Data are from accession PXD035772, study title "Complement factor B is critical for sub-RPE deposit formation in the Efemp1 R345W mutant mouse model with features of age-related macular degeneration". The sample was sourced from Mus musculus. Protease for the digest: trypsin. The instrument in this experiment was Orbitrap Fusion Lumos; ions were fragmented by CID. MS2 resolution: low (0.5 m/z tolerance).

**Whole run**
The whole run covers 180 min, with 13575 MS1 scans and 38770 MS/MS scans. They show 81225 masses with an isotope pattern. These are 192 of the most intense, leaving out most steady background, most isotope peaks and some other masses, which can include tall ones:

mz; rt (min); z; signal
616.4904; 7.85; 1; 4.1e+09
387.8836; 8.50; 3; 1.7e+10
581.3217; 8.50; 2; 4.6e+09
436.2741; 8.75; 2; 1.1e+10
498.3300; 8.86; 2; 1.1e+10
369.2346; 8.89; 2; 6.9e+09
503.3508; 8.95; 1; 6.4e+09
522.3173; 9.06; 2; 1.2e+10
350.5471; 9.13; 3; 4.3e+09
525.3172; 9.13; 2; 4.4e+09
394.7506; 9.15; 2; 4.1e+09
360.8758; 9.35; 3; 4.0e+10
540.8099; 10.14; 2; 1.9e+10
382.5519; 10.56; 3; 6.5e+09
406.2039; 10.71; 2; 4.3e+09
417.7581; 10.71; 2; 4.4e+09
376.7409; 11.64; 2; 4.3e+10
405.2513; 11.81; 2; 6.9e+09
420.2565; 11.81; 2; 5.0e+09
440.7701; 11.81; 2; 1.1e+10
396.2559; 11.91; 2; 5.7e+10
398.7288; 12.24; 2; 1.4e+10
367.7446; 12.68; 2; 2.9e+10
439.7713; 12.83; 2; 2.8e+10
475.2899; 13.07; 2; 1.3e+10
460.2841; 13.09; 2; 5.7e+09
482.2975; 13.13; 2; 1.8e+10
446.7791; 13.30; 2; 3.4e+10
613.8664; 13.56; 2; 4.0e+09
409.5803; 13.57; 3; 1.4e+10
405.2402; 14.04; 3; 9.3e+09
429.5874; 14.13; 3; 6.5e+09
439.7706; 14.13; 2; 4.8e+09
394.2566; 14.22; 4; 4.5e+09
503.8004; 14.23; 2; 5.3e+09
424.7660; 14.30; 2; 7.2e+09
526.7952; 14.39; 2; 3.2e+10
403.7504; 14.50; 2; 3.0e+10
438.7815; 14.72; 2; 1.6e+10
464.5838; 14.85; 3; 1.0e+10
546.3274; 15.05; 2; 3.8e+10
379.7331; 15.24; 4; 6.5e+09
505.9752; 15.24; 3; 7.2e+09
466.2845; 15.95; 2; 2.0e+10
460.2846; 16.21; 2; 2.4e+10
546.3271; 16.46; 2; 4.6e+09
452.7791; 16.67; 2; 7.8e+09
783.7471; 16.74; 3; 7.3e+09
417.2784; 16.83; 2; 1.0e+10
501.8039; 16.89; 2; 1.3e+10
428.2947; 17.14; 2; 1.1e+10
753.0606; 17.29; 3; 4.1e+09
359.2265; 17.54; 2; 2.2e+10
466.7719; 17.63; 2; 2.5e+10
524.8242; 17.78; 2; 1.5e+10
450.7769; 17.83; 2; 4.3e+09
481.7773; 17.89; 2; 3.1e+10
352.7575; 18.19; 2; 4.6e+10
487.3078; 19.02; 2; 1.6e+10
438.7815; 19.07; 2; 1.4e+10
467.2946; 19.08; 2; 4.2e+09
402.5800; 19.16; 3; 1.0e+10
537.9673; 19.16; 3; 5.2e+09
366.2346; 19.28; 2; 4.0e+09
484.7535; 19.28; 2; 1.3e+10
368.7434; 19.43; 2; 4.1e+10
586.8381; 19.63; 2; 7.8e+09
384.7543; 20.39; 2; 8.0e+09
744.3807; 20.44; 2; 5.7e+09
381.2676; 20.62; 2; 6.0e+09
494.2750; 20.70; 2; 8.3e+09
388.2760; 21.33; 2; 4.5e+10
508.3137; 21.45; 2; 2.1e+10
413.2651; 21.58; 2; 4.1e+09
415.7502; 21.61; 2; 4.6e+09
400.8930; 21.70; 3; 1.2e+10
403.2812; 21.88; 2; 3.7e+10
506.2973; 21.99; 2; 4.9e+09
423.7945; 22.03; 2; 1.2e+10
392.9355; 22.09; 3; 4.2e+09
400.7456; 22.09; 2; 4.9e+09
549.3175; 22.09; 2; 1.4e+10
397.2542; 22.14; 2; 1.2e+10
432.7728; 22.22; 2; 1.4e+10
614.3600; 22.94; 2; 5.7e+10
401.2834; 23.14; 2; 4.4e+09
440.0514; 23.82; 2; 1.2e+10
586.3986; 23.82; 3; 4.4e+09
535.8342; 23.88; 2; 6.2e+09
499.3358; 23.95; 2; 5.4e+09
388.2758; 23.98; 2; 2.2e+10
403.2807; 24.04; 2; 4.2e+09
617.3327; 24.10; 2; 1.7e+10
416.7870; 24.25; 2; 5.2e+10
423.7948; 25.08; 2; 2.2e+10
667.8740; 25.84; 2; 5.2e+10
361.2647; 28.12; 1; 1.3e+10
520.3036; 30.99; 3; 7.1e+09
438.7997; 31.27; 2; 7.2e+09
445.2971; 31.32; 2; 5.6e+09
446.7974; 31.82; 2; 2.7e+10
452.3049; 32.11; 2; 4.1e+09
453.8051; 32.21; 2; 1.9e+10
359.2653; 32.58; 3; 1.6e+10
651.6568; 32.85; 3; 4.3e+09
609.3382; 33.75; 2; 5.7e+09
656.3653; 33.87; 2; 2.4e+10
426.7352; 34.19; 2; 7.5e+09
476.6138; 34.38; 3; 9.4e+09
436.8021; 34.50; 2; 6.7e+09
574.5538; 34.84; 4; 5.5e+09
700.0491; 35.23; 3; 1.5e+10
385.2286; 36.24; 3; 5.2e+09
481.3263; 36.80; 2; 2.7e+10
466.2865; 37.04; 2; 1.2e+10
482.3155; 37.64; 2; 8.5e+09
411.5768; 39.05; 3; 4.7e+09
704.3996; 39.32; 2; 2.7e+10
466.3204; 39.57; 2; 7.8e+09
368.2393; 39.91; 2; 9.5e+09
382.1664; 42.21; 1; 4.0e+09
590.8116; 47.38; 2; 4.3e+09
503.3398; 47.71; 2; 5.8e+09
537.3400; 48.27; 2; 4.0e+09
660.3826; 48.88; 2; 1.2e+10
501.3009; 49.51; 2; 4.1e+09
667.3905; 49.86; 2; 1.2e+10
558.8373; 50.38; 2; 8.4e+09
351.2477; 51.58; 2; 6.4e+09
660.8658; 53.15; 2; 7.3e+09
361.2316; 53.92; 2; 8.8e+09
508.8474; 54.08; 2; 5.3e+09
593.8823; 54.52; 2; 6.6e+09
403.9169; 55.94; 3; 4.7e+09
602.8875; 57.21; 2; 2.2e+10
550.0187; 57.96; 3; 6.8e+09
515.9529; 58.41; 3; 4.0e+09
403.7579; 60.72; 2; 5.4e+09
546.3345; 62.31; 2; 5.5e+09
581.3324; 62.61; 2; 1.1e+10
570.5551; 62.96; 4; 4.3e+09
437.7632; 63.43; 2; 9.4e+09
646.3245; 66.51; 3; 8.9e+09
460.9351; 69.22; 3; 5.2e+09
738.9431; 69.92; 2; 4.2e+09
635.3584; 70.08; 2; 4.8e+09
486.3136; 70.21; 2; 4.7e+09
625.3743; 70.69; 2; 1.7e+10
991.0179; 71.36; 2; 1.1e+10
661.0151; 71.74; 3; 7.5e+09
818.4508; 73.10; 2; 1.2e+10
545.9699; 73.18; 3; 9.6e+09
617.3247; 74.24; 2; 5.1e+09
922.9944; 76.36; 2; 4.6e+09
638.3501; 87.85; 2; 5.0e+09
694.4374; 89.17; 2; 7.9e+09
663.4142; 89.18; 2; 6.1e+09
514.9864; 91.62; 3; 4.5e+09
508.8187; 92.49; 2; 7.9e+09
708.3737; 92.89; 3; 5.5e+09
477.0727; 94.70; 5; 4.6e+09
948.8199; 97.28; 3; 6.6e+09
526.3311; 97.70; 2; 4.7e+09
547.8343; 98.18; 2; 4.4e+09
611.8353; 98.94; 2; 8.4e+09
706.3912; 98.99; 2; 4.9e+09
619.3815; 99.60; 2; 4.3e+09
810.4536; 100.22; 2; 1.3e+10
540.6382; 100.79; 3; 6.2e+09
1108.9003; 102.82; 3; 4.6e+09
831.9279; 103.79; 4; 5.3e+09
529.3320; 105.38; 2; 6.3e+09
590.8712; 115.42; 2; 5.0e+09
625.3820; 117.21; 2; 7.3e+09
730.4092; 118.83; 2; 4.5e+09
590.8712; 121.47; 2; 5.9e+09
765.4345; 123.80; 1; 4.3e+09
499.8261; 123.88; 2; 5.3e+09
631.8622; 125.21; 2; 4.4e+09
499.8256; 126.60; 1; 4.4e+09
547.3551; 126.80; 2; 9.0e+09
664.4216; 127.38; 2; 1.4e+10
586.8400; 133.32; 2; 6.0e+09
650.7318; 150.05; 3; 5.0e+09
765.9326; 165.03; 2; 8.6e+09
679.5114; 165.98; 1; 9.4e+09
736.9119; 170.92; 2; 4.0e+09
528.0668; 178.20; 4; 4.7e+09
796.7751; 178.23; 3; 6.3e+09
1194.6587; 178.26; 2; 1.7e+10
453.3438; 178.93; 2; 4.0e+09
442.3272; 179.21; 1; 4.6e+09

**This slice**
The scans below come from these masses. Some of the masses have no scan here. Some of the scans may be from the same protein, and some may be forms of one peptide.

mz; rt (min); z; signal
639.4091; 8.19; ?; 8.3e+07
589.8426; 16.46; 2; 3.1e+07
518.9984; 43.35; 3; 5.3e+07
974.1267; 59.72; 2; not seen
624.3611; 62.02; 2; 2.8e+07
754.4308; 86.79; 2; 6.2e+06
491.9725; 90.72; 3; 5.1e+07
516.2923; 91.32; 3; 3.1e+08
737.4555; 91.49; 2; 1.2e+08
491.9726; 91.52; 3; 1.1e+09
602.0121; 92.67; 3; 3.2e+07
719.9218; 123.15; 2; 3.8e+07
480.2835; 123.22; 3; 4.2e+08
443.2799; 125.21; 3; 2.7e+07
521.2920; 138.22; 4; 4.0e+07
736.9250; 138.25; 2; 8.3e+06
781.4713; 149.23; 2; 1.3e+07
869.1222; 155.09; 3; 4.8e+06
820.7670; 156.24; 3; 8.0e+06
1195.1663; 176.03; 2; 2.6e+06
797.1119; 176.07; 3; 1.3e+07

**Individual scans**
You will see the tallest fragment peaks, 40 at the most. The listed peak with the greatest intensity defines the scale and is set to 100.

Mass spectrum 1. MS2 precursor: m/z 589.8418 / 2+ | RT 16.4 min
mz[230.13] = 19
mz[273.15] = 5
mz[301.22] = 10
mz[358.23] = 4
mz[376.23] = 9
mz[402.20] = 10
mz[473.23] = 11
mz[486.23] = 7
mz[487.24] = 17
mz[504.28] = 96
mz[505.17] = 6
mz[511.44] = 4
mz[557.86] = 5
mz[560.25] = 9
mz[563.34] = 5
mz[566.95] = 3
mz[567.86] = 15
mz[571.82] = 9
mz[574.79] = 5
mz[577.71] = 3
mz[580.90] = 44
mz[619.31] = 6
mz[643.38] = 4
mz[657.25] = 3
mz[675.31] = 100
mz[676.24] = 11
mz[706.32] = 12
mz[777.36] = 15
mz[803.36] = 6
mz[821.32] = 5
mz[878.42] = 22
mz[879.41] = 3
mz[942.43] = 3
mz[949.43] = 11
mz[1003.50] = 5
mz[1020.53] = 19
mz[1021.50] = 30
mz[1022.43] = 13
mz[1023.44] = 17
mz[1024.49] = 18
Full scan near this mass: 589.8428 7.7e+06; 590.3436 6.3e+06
Fragment annotation: 376.23 [y1], 504.28 [y2], 619.31 [y3], 706.32 [y4], 777.36 [y5], 878.42 [y6], 301.22 [b1], 402.20 [b2], 473.23 [b3], 560.25 [b4], 675.31 [b5], 803.36 [b6], 358.23 [y1-H2O], 486.23 [y2-H2O], 487.24 [y2-NH3], 657.25 [b5-H2O], 273.15 [a1], 580.90 [precursor-H2O++], 505.17 [y2 13C], 676.24 [b5 13C], 879.41 [y6 13C]
Ranked matches:
  [TMT6plex]-ATASDQK[TMT6plex] (very strong)
From: Microtubule nucleation factor SSNA1 (Ssna1, Q9JJ94)

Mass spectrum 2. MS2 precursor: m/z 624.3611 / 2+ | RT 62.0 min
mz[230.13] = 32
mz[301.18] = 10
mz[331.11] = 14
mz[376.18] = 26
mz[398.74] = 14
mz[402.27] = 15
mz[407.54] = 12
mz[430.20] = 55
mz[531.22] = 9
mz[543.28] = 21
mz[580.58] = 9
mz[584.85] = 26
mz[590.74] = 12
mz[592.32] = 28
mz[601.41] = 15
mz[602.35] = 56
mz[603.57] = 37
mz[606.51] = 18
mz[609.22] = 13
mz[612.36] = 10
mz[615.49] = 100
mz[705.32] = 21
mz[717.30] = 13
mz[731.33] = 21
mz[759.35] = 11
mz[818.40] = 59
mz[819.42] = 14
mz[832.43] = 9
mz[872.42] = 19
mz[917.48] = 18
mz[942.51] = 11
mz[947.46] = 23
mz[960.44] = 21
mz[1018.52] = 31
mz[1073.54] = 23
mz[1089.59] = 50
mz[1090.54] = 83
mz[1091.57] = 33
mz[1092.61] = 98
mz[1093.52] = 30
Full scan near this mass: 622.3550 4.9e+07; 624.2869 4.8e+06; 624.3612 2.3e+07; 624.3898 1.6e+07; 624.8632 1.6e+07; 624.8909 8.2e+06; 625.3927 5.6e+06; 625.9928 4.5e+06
Fragment annotation: 705.32 [y6], 818.40 [y7], 947.46 [y8], 301.18 [b1], 430.20 [b2], 543.28 [b3], 731.33 [b5], 832.43 [b6], 960.44 [b7], 1073.54 [b8], 612.36 [b4-H2O], 942.51 [b7-H2O], 402.27 [a2], 615.49 [precursor-H2O++], 819.42 [y7 13C]
Ranked matches:
  [TMT6plex]-AEISTTQLR (very strong)
From: Protein WWC2 (Wwc2, Q6NXJ0)

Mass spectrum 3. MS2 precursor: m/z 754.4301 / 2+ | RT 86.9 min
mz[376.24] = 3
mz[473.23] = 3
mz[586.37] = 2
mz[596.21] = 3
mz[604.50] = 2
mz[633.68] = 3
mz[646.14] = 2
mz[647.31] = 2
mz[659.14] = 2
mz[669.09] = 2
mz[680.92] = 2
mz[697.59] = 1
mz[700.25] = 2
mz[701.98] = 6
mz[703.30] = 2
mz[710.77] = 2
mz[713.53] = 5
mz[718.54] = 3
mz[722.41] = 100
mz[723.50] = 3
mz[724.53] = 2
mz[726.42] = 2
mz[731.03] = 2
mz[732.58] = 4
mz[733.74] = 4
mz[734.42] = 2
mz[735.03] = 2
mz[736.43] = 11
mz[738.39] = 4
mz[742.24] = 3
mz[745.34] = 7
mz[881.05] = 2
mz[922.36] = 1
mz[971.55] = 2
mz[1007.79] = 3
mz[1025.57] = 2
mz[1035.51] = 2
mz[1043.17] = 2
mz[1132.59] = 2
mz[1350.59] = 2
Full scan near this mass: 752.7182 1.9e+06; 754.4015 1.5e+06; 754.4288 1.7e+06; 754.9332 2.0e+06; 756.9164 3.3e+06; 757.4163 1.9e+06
Fragment annotation: 376.24 [y1], 1035.51 [y7], 473.23 [b2], 586.37 [b3], 745.34 [precursor-H2O++]
Ranked matches:
  [TMT6plex]-QDLM[Oxidation]QSLAK[TMT6plex] (strong)
From: Protein WWC2 (Wwc2, Q6NXJ0)

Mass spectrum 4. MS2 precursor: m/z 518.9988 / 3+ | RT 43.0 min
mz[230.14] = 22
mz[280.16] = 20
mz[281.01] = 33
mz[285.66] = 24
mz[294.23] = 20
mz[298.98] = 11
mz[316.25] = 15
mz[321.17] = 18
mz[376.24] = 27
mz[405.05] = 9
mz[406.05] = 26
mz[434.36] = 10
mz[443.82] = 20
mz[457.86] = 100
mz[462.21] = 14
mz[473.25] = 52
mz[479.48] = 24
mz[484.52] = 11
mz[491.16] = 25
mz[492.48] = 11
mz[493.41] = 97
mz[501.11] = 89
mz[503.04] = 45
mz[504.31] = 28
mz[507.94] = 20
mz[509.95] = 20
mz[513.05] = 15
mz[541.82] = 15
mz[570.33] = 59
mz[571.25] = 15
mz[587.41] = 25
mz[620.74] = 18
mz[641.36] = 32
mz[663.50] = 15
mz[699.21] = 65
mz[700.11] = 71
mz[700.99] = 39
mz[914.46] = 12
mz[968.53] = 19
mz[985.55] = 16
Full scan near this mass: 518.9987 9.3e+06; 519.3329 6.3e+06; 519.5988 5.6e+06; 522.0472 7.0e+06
Fragment annotation: 376.24 [y1], 473.25 [y2], 570.33 [y3], 285.66 [y3++], 641.36 [y4], 321.17 [y4++], 968.53 [y7], 587.41 [b1], 294.23 [b1++], 914.46 [b4], 457.86 [b4++], 985.55 [b5], 493.41 [b5++], 541.82 [b6++], 513.05 [precursor-H2O+++], 571.25 [y3 13C]
Ranked matches:
  [TMT6plex]-K[TMT6plex]PTEAPPK[TMT6plex] (very strong)
From: H-2 class II histocompatibility antigen gamma chain (Cd74, P04441)

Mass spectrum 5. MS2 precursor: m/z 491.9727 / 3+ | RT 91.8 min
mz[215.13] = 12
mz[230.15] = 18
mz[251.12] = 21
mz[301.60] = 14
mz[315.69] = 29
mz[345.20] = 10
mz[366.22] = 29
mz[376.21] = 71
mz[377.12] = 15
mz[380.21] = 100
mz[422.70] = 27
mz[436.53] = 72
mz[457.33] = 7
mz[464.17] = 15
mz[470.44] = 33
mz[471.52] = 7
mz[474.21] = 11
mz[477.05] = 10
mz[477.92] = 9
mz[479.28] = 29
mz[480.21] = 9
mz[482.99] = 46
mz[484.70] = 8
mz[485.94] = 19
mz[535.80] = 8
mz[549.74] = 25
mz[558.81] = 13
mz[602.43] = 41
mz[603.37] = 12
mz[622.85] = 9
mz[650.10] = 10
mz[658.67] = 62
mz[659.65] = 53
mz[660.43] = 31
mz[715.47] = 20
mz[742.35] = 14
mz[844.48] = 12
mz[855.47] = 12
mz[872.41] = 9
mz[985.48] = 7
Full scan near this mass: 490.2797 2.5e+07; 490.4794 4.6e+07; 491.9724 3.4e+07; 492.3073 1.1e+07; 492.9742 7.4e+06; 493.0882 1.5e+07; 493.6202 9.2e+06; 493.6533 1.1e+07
Fragment annotation: 376.21 [y1], 602.43 [y3], 301.60 [y3++], 715.47 [y4], 844.48 [y5], 422.70 [y5++], 251.12 [b2++], 315.69 [b3++], 380.21 [b4++], 872.41 [b5], 436.53 [b5++], 985.48 [b6], 549.74 [b7++], 535.80 [y7-H2O++], 485.94 [precursor-H2O+++], 377.12 [y1 13C], 603.37 [y3 13C]
Ranked matches:
  [TMT6plex]-RDEEILLK[TMT6plex] (very strong)
From: Rod cGMP-specific 3',5'-cyclic phosphodiesterase subunit alpha (Pde6a, P27664)

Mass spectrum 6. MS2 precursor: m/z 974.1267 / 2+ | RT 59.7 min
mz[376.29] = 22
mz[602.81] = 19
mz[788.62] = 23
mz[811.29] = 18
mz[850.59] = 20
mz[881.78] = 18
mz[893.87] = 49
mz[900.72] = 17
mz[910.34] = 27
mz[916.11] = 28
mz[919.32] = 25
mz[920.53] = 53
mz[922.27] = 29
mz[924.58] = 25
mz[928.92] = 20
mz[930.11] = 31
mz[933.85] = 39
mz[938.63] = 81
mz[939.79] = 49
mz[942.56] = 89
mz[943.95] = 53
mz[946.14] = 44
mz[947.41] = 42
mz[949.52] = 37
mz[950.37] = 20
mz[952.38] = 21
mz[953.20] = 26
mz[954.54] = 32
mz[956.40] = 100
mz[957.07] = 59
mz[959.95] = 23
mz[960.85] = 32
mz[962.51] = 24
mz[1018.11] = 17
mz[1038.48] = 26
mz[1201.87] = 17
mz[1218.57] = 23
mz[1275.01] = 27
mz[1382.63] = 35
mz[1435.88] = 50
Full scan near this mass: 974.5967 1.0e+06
Fragment annotation: no ion series assigned
Ranked matches: unknown

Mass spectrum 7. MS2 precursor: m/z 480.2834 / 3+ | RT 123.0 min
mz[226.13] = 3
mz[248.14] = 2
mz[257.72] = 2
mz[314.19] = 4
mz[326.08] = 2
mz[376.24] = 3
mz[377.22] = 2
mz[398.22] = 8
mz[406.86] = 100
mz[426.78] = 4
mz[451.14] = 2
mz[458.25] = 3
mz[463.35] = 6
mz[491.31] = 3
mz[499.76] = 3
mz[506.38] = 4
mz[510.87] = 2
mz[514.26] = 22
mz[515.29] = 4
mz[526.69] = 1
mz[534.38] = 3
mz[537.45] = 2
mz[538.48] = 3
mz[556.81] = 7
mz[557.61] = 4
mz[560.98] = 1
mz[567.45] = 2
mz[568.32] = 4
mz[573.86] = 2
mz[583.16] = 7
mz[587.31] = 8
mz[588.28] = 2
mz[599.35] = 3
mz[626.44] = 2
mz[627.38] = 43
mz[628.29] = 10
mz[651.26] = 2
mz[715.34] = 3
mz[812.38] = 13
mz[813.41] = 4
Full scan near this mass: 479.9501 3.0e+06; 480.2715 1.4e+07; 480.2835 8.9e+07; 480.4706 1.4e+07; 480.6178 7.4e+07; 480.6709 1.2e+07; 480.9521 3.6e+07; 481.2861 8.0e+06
Fragment annotation: 458.25 [y4], 587.31 [y5], 715.34 [y6], 812.38 [y7], 406.86 [y7++], 463.35 [y8++], 514.26 [b2], 257.72 [b2++], 627.38 [b3], 314.19 [b3++], 426.78 [b5++], 491.31 [b6++], 599.35 [a3], 398.22 [y7-NH3++ or y7-H2O++], 515.29 [b2 13C], 588.28 [y5 13C], 628.29 [b3 13C], 813.41 [y7 13C]
Ranked matches:
  [TMT6plex]-FHIPQEALVR (very strong)
From: Rod cGMP-specific 3',5'-cyclic phosphodiesterase subunit alpha (Pde6a, P27664)

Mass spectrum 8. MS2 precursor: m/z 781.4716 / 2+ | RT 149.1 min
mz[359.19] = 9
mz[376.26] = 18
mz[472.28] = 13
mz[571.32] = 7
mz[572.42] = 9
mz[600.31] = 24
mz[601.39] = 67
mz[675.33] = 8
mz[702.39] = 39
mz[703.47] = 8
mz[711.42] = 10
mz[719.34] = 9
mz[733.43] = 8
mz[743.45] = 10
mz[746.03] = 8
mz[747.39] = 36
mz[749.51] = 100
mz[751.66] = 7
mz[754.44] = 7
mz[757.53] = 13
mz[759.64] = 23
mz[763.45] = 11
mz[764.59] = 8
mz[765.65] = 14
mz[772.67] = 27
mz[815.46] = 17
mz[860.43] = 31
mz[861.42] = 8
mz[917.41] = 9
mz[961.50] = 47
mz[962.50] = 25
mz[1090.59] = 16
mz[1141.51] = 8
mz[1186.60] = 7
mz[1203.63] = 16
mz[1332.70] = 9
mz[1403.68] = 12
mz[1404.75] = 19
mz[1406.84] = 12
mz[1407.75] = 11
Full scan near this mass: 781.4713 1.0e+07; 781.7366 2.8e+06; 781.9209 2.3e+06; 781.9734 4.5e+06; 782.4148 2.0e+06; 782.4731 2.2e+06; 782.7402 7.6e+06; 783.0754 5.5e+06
Fragment annotation: 376.26 [y1], 601.39 [y3], 702.39 [y4], 815.46 [y5], 962.50 [y6], 1090.59 [y7], 1203.63 [y8], 359.19 [b1], 472.28 [b2], 600.31 [b3], 747.39 [b4], 860.43 [b5], 961.50 [b6], 1186.60 [b8], 572.42 [a3], 719.34 [a4], 772.67 [precursor-H2O++], 703.47 [y4 13C], 861.42 [b5 13C]
Ranked matches:
  [TMT6plex]-ELQFITPQK[TMT6plex] (very strong)
From: Protein WWC2 (Wwc2, Q6NXJ0)

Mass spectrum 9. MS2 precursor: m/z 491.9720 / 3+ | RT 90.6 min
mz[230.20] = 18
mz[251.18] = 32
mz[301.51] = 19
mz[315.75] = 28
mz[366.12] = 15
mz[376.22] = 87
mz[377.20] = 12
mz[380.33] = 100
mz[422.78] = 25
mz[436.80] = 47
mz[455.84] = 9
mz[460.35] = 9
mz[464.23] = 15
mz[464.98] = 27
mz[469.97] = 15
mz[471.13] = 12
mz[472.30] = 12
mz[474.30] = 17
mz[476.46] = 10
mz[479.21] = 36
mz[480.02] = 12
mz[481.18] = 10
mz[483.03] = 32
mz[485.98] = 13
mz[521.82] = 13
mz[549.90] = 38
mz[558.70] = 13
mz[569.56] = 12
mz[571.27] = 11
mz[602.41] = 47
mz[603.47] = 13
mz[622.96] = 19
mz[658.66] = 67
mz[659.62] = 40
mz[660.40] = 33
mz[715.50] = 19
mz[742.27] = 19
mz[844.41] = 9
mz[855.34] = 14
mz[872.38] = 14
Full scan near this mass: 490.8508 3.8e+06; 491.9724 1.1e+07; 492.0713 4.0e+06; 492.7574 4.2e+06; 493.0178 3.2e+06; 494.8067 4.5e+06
The same precursor as scan 5. Recurring here: scan 5's b5, b5++, b7++, y1, y3, y4, y5 and y5++.
Fragment annotation: 376.22 [y1], 602.41 [y3], 715.50 [y4], 844.41 [y5], 422.78 [y5++], 251.18 [b2++], 315.75 [b3++], 380.33 [b4++], 872.38 [b5], 436.80 [b5++], 549.90 [b7++], 485.98 [precursor-H2O+++], 377.20 [y1 13C], 603.47 [y3 13C]
Ranked matches:
  [TMT6plex]-RDEEILLK[TMT6plex] (very strong)
From: Rod cGMP-specific 3',5'-cyclic phosphodiesterase subunit alpha (Pde6a, P27664)

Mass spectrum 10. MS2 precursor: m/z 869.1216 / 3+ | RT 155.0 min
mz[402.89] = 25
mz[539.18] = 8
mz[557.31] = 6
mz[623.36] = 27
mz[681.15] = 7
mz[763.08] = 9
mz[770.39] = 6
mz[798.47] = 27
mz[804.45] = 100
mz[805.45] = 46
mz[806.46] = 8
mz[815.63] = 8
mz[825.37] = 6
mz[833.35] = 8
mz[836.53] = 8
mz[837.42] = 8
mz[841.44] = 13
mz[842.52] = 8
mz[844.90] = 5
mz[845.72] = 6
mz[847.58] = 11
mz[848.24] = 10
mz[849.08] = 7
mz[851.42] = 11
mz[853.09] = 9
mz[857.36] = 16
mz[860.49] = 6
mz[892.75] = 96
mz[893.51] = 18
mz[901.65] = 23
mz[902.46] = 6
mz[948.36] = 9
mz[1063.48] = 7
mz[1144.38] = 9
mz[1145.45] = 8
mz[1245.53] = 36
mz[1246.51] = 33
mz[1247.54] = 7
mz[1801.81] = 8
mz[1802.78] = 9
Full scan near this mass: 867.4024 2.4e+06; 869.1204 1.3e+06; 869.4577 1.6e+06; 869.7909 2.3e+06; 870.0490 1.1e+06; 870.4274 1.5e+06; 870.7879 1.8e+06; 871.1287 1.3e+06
Fragment annotation: 804.45 [y5], 402.89 [y5++], 1063.48 [y8], 681.15 [y11++], 948.36 [b6], 1144.38 [b8], 1245.53 [b9], 815.63 [b13++], 1801.81 [b15], 901.65 [b15++], 763.08 [b12-H2O++], 892.75 [b15-H2O++], 623.36 [y10-H2O++ or b9++], 805.45 [y5 13C], 1145.45 [b8 13C], 1246.51 [b9 13C], 1802.78 [b15 13C]
Ranked matches:
  [TMT6plex]-C[Carbamidomethyl]VAC[Carbamidomethyl]NNPVTPSLSTAPPSFK[TMT6plex] (strong)
From: E3 SUMO-protein ligase RanBP2 (Ranbp2, Q9ERU9)

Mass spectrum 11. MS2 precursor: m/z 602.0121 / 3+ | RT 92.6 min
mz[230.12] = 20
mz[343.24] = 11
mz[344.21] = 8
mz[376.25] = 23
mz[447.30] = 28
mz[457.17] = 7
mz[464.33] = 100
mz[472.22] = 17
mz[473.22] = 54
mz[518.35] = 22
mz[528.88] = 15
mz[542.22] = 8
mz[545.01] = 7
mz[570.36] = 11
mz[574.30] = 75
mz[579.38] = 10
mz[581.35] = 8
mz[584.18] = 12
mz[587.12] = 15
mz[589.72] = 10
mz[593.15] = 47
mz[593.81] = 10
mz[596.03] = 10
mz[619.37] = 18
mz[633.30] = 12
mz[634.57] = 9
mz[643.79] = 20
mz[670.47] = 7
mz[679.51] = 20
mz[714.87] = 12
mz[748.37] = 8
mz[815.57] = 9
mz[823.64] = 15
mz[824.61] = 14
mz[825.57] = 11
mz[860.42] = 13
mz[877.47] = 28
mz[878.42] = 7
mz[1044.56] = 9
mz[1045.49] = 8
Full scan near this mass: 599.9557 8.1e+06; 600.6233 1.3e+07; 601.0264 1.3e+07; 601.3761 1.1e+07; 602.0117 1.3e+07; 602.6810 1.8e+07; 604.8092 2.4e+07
Fragment annotation: 376.25 [y1], 447.30 [y2], 518.35 [y3], 619.37 [y4], 748.37 [y5], 877.47 [y6], 343.24 [b1], 464.33 [b6++], 528.88 [b7++], 593.15 [b8++], 643.79 [b9++], 679.51 [b10++], 714.87 [b11++], 860.42 [y6-NH3], 545.01 [y8-NH3++], 670.47 [b10-H2O++], 596.03 [precursor-H2O+++], 878.42 [y6 13C]
Ranked matches:
  [TMT6plex]-LREALDEETAAK[TMT6plex] (very strong)
From: Rab GTPase-binding effector protein 2 (Rabep2, Q91WG2)

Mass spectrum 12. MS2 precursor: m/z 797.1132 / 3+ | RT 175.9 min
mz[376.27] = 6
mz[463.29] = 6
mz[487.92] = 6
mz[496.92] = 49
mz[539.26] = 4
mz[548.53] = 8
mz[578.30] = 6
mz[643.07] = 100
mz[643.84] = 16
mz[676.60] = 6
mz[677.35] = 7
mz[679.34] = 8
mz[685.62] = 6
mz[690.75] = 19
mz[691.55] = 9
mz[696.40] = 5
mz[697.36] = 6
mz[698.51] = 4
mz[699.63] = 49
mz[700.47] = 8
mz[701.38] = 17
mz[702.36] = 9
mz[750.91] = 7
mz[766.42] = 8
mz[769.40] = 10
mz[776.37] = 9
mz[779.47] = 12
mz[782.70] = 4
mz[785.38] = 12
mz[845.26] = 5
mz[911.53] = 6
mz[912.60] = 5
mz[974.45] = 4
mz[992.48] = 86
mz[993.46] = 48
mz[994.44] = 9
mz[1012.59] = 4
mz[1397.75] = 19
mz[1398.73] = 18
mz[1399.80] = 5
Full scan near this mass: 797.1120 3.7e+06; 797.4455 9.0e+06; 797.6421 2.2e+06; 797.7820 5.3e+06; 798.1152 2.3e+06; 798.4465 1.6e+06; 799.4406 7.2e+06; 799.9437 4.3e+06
Fragment annotation: 376.27 [y1], 463.29 [y2], 578.30 [y3], 679.34 [y4], 766.42 [y5], 992.48 [y7], 496.92 [y7++], 845.26 [y14++], 701.38 [b5], 911.53 [b7], 1012.59 [b8], 643.07 [b11++], 1397.75 [b12], 699.63 [b12++], 974.45 [y7-H2O], 548.53 [b9-H2O++], 702.36 [b5 13C], 993.46 [y7 13C], 1398.73 [b12 13C]
Ranked matches:
  [TMT6plex]-LSLSAPLTTNGLPESTDSK[TMT6plex] (very strong)
From: Serine/threonine-protein phosphatase 4 regulatory subunit 2 (Ppp4r2, Q0VGB7)

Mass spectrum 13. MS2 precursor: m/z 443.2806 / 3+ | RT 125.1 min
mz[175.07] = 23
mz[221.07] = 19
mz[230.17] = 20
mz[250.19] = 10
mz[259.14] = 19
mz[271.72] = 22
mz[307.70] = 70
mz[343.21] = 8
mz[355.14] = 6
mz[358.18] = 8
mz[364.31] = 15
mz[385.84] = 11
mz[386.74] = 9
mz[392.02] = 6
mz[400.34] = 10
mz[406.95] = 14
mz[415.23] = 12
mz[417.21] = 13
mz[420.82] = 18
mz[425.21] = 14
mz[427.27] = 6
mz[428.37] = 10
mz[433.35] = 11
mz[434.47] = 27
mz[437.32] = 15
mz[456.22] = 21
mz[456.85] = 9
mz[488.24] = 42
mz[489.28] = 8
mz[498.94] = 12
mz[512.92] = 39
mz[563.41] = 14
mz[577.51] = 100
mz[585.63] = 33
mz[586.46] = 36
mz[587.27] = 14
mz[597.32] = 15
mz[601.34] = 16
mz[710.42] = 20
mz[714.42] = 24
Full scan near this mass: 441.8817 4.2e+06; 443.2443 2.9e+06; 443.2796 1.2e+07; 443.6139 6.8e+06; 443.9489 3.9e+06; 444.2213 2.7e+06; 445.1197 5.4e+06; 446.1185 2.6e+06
Fragment annotation: 175.07 [y1], 417.21 [y3], 488.24 [y4], 601.34 [y5], 714.42 [y6], 358.18 [y6++], 415.23 [y7++], 343.21 [b1], 250.19 [b2++], 307.70 [b3++], 364.31 [b4++], 420.82 [b5++], 456.22 [b6++], 512.92 [b7++], 577.51 [b8++], 597.32 [b3-NH3], 355.14 [b4-H2O++], 586.46 [a3], 437.32 [precursor-H2O+++], 489.28 [y4 13C]
Ranked matches:
  [TMT6plex]-IRDLIAIER (very strong)
From: Peptide-N(4)-(N-acetyl-beta-glucosaminyl)asparagine amidase (Ngly1, Q9JI78)

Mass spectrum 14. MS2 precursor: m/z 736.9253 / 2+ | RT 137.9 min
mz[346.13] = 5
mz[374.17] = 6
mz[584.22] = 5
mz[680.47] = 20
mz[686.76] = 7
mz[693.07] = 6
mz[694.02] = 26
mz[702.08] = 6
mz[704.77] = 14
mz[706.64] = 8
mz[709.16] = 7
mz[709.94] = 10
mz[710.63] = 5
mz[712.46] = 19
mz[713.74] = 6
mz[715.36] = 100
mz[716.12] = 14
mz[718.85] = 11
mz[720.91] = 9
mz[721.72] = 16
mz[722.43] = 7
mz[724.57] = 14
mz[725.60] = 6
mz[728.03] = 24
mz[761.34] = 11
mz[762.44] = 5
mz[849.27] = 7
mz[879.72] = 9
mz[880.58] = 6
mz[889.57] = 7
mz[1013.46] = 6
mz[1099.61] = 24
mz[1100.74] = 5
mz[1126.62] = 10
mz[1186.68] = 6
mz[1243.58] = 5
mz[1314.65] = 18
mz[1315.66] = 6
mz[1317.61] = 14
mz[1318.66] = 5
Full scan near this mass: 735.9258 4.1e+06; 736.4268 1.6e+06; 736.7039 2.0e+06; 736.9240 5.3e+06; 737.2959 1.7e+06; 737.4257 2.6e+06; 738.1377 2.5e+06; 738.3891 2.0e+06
Fragment annotation: 761.34 [y7], 889.57 [y8], 1099.61 [y10], 1186.68 [y11], 374.17 [b2], 584.22 [b4], 712.46 [b5], 1013.46 [b8], 1126.62 [b9], 346.13 [a2], 728.03 [precursor-H2O++], 762.44 [y7 13C], 1100.74 [y10 13C]
Ranked matches:
  [TMT6plex]-GSPLQGPFLTAR (very strong)
From: Matrix metalloproteinase-9 (Mmp9, P41245)

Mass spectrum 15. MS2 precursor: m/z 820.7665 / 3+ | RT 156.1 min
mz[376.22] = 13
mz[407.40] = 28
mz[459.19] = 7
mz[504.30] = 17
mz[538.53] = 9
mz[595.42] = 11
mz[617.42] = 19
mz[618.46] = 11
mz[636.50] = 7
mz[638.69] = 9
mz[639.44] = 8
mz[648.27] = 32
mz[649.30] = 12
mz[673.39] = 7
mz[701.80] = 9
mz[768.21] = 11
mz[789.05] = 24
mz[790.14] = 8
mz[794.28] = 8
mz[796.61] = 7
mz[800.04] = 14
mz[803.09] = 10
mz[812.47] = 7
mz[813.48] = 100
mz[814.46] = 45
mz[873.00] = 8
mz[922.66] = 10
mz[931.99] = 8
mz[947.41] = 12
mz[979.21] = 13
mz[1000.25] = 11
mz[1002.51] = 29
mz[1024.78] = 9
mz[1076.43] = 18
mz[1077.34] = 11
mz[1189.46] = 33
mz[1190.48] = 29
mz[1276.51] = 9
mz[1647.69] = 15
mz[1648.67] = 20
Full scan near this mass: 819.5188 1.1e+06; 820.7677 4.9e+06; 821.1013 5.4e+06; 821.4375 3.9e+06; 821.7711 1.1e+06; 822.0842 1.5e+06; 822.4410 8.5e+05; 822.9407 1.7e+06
Fragment annotation: 376.22 [y1], 504.30 [y2], 617.42 [y3], 813.48 [y5], 407.40 [y5++], 636.50 [y10++], 648.27 [b4], 947.41 [b7], 1076.43 [b8], 1189.46 [b9], 595.42 [b9++], 1276.51 [b10], 638.69 [b10++], 768.21 [b13++], 1647.69 [b14], 873.00 [b15++], 922.66 [b16++], 979.21 [b17++], 796.61 [y5-NH3], 673.39 [b11-H2O++], 701.80 [b12-H2O++], 618.46 [y3 13C], 649.30 [b4 13C], 814.46 [y5 13C], 1077.34 [b8 13C], 1190.48 [b9 13C]
Ranked matches:
  [TMT6plex]-SSEDPSDEISSGNIPVLQK[TMT6plex] (very strong)
From: E3 ubiquitin-protein ligase MIB1 (Mib1, Q80SY4)

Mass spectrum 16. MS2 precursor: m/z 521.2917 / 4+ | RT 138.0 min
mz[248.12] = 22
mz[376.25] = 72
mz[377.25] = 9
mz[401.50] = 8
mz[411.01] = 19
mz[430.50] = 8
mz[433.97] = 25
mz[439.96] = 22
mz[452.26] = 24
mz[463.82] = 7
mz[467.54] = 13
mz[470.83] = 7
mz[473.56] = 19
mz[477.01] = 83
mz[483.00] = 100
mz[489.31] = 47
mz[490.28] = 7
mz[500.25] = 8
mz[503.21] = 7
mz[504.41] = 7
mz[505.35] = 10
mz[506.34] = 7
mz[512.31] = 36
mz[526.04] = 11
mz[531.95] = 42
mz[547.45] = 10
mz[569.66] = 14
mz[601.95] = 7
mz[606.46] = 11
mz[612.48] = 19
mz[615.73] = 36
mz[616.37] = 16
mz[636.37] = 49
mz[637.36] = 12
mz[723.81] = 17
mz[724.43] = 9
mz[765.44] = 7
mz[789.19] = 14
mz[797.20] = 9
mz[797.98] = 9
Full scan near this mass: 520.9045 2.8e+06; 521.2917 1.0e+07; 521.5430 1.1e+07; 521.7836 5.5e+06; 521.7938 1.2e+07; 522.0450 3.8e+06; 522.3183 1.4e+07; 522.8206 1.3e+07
Fragment annotation: no ion series assigned
Ranked matches: unidentified

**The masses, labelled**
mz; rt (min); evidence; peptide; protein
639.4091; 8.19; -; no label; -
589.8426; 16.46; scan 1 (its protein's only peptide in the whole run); [TMT6plex]-ATASDQK[TMT6plex]; Ssna1 (rests on one peptide)
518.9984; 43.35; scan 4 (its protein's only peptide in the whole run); [TMT6plex]-K[TMT6plex]PTEAPPK[TMT6plex]; Cd74 (rests on one peptide)
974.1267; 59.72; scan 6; no label; -
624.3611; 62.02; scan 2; [TMT6plex]-AEISTTQLR; Wwc2
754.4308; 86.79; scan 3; [TMT6plex]-QDLM[Oxidation]QSLAK[TMT6plex]; Wwc2
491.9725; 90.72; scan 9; [TMT6plex]-RDEEILLK[TMT6plex]; Pde6a
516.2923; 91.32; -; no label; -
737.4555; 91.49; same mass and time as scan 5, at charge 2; [TMT6plex]-RDEEILLK[TMT6plex]; Pde6a
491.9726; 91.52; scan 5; [TMT6plex]-RDEEILLK[TMT6plex]; Pde6a
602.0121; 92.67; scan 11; [TMT6plex]-LREALDEETAAK[TMT6plex]; Rabep2
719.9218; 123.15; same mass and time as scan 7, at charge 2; [TMT6plex]-FHIPQEALVR; Pde6a
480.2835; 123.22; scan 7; [TMT6plex]-FHIPQEALVR; Pde6a
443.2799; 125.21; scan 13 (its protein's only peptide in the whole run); [TMT6plex]-IRDLIAIER; Ngly1 (rests on one peptide)
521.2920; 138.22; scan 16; no label; -
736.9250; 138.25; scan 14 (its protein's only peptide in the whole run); [TMT6plex]-GSPLQGPFLTAR; Mmp9 (rests on one peptide)
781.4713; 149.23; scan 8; [TMT6plex]-ELQFITPQK[TMT6plex]; Wwc2
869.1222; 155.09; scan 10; [TMT6plex]-C[Carbamidomethyl]VAC[Carbamidomethyl]NNPVTPSLSTAPPSFK[TMT6plex]; Ranbp2
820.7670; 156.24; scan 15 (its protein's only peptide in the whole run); [TMT6plex]-SSEDPSDEISSGNIPVLQK[TMT6plex]; Mib1 (rests on one peptide)
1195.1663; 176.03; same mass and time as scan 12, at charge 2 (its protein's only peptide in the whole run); [TMT6plex]-LSLSAPLTTNGLPESTDSK[TMT6plex]; Ppp4r2 (rests on one peptide)
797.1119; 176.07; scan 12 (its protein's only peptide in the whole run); [TMT6plex]-LSLSAPLTTNGLPESTDSK[TMT6plex]; Ppp4r2 (rests on one peptide)

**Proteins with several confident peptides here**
- Scans 2, 3 and 8: 3 peptides of Protein WWC2 (Wwc2, Q6NXJ0). These scans cover residues 166-174, 240-248 and 357-365 of its 1187 residues.
- Scans 5, 7 and 9: 2 peptides of Rod cGMP-specific 3',5'-cyclic phosphodiesterase subunit alpha (Pde6a, P27664). These scans cover residues 206-213 and 535-544 of its 859 residues.